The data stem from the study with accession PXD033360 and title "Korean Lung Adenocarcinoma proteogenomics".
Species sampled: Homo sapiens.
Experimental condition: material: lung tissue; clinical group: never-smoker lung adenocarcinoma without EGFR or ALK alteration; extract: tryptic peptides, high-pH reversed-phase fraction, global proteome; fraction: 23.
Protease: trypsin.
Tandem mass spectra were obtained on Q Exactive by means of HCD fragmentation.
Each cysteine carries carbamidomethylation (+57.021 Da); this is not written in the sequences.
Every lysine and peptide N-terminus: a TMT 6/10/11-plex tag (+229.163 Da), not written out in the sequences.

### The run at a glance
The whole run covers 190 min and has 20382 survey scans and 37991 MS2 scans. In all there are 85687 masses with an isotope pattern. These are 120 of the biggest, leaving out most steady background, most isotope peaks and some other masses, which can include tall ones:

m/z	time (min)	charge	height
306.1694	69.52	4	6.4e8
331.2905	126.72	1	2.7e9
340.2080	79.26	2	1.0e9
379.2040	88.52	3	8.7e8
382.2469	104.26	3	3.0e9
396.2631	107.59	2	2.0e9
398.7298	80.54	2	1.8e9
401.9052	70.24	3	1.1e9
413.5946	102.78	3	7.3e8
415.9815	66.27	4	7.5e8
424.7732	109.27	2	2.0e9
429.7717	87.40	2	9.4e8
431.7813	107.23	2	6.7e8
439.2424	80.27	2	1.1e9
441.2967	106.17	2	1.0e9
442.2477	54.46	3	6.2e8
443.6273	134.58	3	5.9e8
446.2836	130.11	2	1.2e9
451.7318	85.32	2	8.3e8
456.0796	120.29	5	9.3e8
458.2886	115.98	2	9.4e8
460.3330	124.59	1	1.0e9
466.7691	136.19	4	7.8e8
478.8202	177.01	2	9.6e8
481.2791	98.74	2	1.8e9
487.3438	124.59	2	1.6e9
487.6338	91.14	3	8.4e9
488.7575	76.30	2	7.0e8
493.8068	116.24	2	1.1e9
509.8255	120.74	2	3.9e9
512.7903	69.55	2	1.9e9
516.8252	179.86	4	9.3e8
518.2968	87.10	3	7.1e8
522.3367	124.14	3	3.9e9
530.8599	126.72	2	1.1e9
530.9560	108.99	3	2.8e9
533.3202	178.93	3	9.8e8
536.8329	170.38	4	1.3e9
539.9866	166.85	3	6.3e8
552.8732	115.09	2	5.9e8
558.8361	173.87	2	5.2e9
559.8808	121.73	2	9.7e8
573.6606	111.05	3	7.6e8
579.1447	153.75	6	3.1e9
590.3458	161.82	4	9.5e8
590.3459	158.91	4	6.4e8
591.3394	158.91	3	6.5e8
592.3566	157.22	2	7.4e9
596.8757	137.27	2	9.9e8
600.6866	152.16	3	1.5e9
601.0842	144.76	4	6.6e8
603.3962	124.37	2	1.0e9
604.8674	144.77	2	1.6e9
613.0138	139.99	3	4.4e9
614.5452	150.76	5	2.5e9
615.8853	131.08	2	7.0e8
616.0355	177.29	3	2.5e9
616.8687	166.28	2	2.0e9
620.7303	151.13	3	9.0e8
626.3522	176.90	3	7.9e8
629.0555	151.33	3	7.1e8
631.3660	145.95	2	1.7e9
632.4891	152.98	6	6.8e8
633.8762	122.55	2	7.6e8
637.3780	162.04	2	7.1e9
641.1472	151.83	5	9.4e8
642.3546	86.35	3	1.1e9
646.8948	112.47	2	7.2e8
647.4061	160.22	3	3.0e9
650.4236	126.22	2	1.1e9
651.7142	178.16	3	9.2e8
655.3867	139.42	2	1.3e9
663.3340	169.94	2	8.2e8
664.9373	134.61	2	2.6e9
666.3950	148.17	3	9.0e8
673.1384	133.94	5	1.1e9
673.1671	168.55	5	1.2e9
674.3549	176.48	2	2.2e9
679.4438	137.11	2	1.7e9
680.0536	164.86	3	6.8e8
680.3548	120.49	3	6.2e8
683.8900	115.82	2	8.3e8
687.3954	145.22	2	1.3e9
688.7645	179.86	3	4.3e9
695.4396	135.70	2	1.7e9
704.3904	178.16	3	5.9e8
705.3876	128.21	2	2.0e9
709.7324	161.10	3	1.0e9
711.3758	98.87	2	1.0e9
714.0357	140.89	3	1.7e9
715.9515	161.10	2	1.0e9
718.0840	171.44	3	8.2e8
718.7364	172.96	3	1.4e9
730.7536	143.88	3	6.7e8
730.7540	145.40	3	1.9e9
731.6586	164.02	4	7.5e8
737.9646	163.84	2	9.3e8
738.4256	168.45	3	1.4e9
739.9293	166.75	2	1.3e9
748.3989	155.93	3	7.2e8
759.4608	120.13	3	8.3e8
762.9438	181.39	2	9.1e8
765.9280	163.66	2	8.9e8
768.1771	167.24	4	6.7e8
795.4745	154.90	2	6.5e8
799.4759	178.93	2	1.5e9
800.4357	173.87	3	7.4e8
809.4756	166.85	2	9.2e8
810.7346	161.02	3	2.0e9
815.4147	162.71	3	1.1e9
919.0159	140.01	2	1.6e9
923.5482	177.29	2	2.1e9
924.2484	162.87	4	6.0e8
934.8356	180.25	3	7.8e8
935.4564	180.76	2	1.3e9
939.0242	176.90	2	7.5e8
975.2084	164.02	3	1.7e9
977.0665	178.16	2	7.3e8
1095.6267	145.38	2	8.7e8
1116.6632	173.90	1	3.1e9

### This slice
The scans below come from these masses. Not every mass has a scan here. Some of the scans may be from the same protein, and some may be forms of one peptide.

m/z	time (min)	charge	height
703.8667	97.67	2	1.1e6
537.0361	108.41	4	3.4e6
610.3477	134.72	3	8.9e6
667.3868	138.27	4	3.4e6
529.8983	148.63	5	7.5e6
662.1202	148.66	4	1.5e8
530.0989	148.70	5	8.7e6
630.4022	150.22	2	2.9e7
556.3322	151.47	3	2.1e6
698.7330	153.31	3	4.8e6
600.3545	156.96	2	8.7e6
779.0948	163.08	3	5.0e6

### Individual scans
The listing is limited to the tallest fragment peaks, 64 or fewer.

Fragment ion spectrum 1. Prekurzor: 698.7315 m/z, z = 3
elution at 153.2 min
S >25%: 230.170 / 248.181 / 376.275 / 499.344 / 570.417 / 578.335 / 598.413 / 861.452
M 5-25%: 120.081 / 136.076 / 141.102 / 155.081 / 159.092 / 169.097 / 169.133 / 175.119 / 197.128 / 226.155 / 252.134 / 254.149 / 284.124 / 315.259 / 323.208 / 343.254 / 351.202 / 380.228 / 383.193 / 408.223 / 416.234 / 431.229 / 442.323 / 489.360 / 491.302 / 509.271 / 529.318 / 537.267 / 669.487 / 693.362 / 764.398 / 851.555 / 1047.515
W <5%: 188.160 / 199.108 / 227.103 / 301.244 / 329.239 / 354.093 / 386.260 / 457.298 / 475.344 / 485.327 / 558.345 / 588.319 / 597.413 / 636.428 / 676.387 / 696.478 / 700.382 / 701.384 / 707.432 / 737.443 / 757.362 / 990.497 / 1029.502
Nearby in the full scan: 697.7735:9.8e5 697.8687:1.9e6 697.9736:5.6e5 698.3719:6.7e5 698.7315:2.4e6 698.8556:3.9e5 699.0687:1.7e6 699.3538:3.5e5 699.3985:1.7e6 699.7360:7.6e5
Assignment: LVGVVPGPVGEPADSDK
Match probability: 99%
From: Probable cysteine--tRNA ligase, mitochondrial (CARS2, Q9HA77)
Labelled peaks: {"y1": 376.275, "y2": 491.302, "y3": 578.335, "y4": 693.362, "y5": 764.398, "y6": 861.452, "y6²⁺": 431.229, "y7": 990.497, "y8": 1047.515, "b1": 343.254, "b2": 442.323, "b3": 499.344, "b4": 598.413, "b7": 851.555, "y8-H2O": 1029.502, "a1": 315.259, "a4": 570.417, "PA-CO internal": 141.102, "PG internal": 155.081, "PA internal": 169.097, "VP-CO internal": 169.133, "VP internal": 197.128, "EP-CO internal": 199.108, "EP internal": 227.103, "PGP internal": 252.134, "VPG internal": 254.149, "GEP internal": 284.124, "VPGP internal": 351.202, "PVGE internal": 383.193, "PGPVG internal": 408.223, "PGPVGE internal": 537.267, "intact tag": 230.170}

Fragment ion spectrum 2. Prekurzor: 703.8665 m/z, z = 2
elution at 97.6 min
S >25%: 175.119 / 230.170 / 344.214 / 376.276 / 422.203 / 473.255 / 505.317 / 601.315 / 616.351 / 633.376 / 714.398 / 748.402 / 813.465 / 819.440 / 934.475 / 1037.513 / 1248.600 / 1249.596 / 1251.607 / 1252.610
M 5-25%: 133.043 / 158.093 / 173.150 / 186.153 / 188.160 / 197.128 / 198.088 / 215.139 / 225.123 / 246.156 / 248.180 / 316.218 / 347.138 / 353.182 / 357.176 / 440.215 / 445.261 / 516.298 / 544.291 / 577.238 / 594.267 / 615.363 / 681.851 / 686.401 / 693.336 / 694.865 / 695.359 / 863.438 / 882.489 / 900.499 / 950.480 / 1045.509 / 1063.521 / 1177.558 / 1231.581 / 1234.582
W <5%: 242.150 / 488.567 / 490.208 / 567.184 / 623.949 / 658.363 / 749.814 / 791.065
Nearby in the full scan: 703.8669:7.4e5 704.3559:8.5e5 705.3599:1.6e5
Assignment: NEAGIVSCTAR
Match probability: 99%
From: Palladin (PALLD, Q8WX93) (or a close relative)
Labelled peaks: {"y1": 175.119, "y2": 246.156, "y5": 594.267, "y6": 693.336, "y8": 863.438, "y9": 934.475, "y10": 1063.521, "b1": 344.214, "b2": 473.255, "b3": 544.291, "b4": 601.315, "b5": 714.398, "b6": 813.465, "b7": 900.499, "y1-NH3": 158.093, "y4-NH3": 490.208, "y5-NH3": 577.238, "y10-H2O": 1045.509, "b7-H2O": 882.489, "a1": 316.218, "a2": 445.261, "a3": 516.298, "a5": 686.401, "precursor-H2O²⁺": 694.865, "precursor-NH3²⁺": 695.359, "AGI internal": 242.150, "VSC internal": 347.138, "imm. C(cam)": 133.043, "intact tag": 230.170}

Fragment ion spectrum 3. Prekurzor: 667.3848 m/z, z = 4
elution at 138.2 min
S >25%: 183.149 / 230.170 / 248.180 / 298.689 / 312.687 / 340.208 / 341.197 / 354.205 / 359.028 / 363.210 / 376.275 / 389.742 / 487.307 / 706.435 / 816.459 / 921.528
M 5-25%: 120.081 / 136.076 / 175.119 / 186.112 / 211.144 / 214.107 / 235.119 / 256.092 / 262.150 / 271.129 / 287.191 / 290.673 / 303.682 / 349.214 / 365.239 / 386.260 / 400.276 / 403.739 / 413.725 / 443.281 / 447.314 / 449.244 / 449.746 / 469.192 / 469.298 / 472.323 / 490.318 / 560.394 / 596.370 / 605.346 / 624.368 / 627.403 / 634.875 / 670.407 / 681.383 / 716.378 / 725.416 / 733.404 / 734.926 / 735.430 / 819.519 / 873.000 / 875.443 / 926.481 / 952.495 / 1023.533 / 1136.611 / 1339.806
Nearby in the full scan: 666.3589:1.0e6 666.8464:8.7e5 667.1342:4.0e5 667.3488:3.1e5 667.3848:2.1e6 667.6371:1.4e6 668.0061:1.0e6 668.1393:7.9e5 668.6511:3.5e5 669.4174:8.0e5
Assignment: no reliable match

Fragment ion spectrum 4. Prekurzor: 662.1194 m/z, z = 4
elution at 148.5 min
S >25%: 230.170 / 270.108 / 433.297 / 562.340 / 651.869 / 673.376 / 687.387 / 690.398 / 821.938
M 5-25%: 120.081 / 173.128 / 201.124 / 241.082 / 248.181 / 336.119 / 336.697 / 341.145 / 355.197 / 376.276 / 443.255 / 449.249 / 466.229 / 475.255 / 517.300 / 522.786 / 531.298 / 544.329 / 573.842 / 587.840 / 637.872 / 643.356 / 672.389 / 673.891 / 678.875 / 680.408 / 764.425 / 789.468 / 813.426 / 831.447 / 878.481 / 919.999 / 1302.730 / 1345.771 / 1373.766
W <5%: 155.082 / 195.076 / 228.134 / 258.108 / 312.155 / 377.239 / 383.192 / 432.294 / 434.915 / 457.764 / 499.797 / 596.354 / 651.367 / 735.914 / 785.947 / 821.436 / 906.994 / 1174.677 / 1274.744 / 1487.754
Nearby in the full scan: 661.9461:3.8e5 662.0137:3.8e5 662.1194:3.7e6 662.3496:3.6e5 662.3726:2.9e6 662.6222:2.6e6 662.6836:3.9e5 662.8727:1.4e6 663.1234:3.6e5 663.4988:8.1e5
Assignment: FFRPHFLQAPGDLTVQEGK
Match probability: 99%
From: Palladin (PALLD, Q8WX93)
Labelled peaks: {"y1": 376.276, "y2": 433.297, "y3": 562.340, "y4": 690.398, "y5": 789.468, "b1": 377.239, "b3": 680.408, "b5²⁺": 457.764, "b6²⁺": 531.298, "b7": 1174.677, "b7²⁺": 587.840, "b8": 1302.730, "b8²⁺": 651.869, "b8³⁺": 434.915, "b9": 1373.766, "b9²⁺": 687.387, "b10²⁺": 735.914, "b11²⁺": 764.425, "b12²⁺": 821.938, "b13²⁺": 878.481, "y3-H2O": 544.329, "y4-H2O": 672.389, "y4-NH3": 673.376, "y4-H2O²⁺": 336.697, "b5-NH3²⁺": 449.249, "b6-NH3²⁺": 522.786, "b8-NH3²⁺": 643.356, "b9-NH3²⁺": 678.875, "b12-NH3²⁺": 813.426, "b14-H2O²⁺": 919.999, "a8": 1274.744, "a9": 1345.771, "PG internal": 155.082, "TV-CO internal": 173.128, "TV internal": 201.124, "VQ internal": 228.134, "QE internal": 258.108, "PGD internal": 270.108, "APGD internal": 341.145, "PGDL internal": 383.192, "imm. F": 120.081, "intact tag": 230.170}

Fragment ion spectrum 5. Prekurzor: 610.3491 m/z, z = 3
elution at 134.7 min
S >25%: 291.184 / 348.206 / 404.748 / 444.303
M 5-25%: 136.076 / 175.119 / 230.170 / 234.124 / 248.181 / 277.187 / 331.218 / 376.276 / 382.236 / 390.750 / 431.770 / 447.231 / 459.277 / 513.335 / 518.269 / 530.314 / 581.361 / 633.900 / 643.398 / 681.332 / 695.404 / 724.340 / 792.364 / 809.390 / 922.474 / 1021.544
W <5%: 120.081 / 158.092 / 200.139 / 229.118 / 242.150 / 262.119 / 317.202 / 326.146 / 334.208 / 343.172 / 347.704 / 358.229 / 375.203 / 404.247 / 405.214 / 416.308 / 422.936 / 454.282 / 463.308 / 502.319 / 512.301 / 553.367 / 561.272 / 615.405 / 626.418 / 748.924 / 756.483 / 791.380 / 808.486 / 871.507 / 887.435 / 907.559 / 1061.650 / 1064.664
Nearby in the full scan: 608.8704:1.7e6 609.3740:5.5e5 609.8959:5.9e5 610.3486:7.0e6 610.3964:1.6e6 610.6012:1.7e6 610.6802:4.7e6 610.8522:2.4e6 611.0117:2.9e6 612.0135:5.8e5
Assignment: TLHNLVIQYASQGR
Match probability: 90%
From: Kinesin light chain 1 (KLC1, Q07866) (or a close relative)
Labelled peaks: {"y1": 175.119, "y4": 447.231, "y5": 518.269, "y6": 681.332, "y7": 809.390, "y8": 922.474, "y9": 1021.544, "b1": 331.218, "b2": 444.303, "b3": 581.361, "b3²⁺": 291.184, "b4": 695.404, "b4²⁺": 348.206, "b5": 808.486, "b5²⁺": 404.748, "b6": 907.559, "b6²⁺": 454.282, "y1-NH3": 158.092, "y3-NH3": 343.172, "y7-H2O": 791.380, "y7-NH3": 792.364, "a2": 416.308, "a3": 553.367, "IQ internal": 242.150, "IQY internal": 405.214, "imm. Y": 136.076, "intact tag": 230.170}

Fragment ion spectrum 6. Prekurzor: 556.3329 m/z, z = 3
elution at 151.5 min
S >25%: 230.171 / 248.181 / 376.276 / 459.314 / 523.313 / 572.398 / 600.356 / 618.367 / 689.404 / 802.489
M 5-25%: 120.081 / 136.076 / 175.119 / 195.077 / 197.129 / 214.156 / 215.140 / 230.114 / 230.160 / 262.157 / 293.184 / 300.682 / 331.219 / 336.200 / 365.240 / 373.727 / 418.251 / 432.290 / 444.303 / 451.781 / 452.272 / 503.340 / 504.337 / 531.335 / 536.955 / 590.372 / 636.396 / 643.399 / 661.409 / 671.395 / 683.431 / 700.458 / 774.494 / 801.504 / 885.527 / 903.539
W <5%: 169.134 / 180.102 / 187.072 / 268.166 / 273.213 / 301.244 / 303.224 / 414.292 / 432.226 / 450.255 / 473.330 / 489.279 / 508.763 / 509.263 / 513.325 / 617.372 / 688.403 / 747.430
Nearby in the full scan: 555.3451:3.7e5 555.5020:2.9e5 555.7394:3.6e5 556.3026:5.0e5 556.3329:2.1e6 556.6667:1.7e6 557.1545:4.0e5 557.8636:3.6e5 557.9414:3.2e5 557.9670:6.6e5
Assignment: TSLSALTQLM[+15.9949]K
Match probability: 99%
From: Syntaxin-binding protein 3 (STXBP3, O00186)
Labelled peaks: {"y1": 376.276, "y2": 523.313, "y2²⁺": 262.157, "y3": 636.396, "b1": 331.219, "b2": 418.251, "b3": 531.335, "b4": 618.367, "b5": 689.404, "b6": 802.489, "b7": 903.539, "y2-CH4SO": 459.314, "y2-CH4SO²⁺": 230.160, "y3-CH4SO": 572.398, "y4-CH4SO": 700.458, "y4-NH3": 747.430, "y5-CH4SO": 801.504, "b3-H2O": 513.325, "b4-H2O": 600.356, "b5-H2O": 671.395, "b7-H2O": 885.527, "a1": 303.224, "a3": 503.340, "a4": 590.372, "a5": 661.409, "a6": 774.494, "LT-H2O internal": 197.129, "LT internal": 215.140, "TQ internal": 230.114, "intact tag": 230.171}

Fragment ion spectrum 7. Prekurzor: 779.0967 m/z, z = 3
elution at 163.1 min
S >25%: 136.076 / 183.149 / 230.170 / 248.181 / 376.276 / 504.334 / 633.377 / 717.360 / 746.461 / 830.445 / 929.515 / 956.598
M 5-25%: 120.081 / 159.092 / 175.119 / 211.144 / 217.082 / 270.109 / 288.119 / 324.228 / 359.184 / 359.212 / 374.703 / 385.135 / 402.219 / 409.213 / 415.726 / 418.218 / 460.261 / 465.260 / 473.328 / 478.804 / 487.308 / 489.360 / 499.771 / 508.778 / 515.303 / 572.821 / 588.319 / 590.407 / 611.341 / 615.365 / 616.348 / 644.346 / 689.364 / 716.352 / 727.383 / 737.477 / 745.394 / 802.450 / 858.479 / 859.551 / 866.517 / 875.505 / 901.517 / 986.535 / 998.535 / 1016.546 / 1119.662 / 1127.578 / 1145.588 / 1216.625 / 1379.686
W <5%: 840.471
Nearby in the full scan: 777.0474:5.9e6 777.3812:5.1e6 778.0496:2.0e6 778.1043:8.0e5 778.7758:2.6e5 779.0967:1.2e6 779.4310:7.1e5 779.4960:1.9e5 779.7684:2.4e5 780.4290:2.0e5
Assignment: ETQELVSEAYPILEQK
Match probability: 99%
From: Vezatin (VEZT, Q9HBM0)
Labelled peaks: {"y1": 376.276, "y2": 504.334, "y3": 633.377, "y4": 746.461, "y5": 859.551, "y6": 956.598, "y6²⁺": 478.804, "y7": 1119.662, "b1": 359.212, "b2": 460.261, "b3": 588.319, "b4": 717.360, "b5": 830.445, "b6": 929.515, "b7": 1016.546, "b8": 1145.588, "b9": 1216.625, "b10": 1379.686, "y2-NH3": 487.308, "y3-H2O": 615.365, "y3-NH3": 616.348, "b7-H2O": 998.535, "b8-H2O": 1127.578, "a4": 689.364, "a5": 802.450, "a6": 901.517, "PI-CO internal": 183.149, "PI internal": 211.144, "SE internal": 217.082, "SEA-H2O internal": 270.109, "SEA internal": 288.119, "PIL internal": 324.228, "imm. Y": 136.076, "intact tag": 230.170}

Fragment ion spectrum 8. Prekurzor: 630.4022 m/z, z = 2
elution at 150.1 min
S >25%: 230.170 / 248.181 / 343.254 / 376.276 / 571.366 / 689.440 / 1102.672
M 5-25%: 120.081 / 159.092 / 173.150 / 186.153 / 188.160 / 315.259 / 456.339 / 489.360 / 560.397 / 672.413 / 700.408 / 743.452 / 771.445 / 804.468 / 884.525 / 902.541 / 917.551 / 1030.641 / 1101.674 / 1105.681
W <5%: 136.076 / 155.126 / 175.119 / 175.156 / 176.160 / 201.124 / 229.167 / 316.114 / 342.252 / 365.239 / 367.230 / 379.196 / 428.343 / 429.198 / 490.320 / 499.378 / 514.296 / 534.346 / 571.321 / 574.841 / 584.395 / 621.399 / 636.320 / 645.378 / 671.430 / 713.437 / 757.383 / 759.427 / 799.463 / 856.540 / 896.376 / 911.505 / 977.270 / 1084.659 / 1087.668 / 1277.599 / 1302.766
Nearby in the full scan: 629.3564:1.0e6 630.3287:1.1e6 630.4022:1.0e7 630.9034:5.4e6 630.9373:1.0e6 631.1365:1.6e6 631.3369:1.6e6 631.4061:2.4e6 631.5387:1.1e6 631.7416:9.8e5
Assignment: LLDEALK
Match probability: 85%
Also possible: ILDEALK, 15%
From: Exocyst complex component 1 (EXOC1, Q9NV70) (or a close relative)
Labelled peaks (best match): {"y1": 376.276, "y2": 489.360, "y3": 560.397, "y4": 689.440, "y5": 804.468, "y6": 917.551, "b1": 343.254, "b2": 456.339, "b3": 571.366, "b4": 700.408, "b5": 771.445, "b6": 884.525, "y4-H2O": 671.430, "y4-NH3": 672.413, "a1": 315.259, "a2": 428.343, "a5": 743.452, "a6": 856.540, "precursor-H2O²⁺": 621.399, "DEA internal": 316.114, "LDEA internal": 429.198, "intact tag": 230.170}

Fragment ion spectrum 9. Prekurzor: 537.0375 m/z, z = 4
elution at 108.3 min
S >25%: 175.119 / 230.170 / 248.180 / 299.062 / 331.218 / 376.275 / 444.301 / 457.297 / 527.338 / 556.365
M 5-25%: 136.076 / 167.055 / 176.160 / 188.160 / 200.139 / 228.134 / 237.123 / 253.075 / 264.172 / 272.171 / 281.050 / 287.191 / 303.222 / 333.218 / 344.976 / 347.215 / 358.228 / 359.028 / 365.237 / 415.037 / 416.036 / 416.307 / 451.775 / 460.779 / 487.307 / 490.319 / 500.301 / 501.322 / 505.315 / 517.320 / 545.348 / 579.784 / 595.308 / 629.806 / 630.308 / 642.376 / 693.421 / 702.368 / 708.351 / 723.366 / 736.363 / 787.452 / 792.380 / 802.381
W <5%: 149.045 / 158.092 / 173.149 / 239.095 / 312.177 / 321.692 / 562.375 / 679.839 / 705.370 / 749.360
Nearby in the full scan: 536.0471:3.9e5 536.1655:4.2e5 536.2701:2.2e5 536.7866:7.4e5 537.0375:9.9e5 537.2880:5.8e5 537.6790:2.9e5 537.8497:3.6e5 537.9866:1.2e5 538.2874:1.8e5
Assignment: TLTQGGVTYRDQPWHR picked at isotope +1
Match probability: 90%
Also possible: QVVHLNLAEDCM[+15.9949]NK, 10%
Labelled peaks (best match): {"y1": 175.119, "y2": 312.177, "y4": 595.308, "y5": 723.366, "y9²⁺": 629.806, "y12²⁺": 736.363, "b1": 331.218, "b2": 444.301, "b3": 545.348, "b6": 787.452, "y1-NH3": 158.092, "b3-H2O": 527.338, "a1": 303.222, "a2": 416.307, "imm. Y": 136.076, "intact tag": 230.170, "y9²⁺+i": 630.308}

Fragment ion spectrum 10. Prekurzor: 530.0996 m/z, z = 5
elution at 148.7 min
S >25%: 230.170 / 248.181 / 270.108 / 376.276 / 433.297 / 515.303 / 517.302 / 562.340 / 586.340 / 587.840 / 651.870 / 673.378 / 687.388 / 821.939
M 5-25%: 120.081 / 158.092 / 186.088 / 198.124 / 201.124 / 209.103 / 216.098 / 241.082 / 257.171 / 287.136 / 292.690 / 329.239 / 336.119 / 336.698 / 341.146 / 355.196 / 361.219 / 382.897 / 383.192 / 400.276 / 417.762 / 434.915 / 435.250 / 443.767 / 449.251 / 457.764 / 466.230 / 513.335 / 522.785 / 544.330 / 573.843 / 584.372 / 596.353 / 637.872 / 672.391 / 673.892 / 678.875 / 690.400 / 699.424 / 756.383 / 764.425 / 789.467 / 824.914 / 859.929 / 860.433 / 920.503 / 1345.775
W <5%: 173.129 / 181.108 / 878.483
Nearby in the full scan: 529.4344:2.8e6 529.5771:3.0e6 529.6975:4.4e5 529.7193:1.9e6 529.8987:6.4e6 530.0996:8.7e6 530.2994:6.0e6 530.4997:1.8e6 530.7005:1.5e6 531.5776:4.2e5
Assignment: FFRPHFLQAPGDLTVQEGK picked at isotope +1
Match probability: 99%
From: Palladin (PALLD, Q8WX93)
Labelled peaks: {"y1": 376.276, "y2": 433.297, "y3": 562.340, "y4": 690.400, "y5": 789.467, "b5²⁺": 457.764, "b7²⁺": 587.840, "b8²⁺": 651.870, "b8³⁺": 434.915, "b9²⁺": 687.388, "b11²⁺": 764.425, "b12²⁺": 821.939, "b13²⁺": 878.483, "y3-H2O": 544.330, "y4-H2O": 672.391, "y4-NH3": 673.378, "y4-H2O²⁺": 336.698, "b5-NH3²⁺": 449.251, "b6-NH3²⁺": 522.785, "b9-NH3²⁺": 678.875, "TV-CO internal": 173.129, "TV internal": 201.124, "PGD internal": 270.108, "APGD internal": 341.146, "PGDL internal": 383.192, "imm. F": 120.081, "intact tag": 230.170, "b8³⁺+i": 435.250}

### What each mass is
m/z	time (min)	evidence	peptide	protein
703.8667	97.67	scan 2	NEAGIVSCTAR	PALLD (or a close relative)
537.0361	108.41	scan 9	TLTQGGVTYRDQPWHR picked at isotope +1	-
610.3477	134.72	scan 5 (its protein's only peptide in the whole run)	TLHNLVIQYASQGR	KLC1 (or a close relative) (rests on one peptide)
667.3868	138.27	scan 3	unlabelled	-
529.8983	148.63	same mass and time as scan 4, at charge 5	FFRPHFLQAPGDLTVQEGK	PALLD
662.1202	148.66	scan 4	FFRPHFLQAPGDLTVQEGK	PALLD
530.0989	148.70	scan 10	FFRPHFLQAPGDLTVQEGK picked at isotope +1	PALLD
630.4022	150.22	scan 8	LLDEALK	EXOC1 (or a close relative)
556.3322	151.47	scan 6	TSLSALTQLM[+15.9949]K	STXBP3
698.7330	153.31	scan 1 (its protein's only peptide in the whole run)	LVGVVPGPVGEPADSDK	CARS2 (rests on one peptide)
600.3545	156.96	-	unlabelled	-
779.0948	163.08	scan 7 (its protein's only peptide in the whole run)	ETQELVSEAYPILEQK	VEZT (rests on one peptide)

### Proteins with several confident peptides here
- Scans 2, 4 and 10: 2 peptides of Palladin (PALLD, Q8WX93). These scans cover residues 1132-1150 and 1312-1322 of its 1383 residues. 1 of the peptides could also come from a close relative.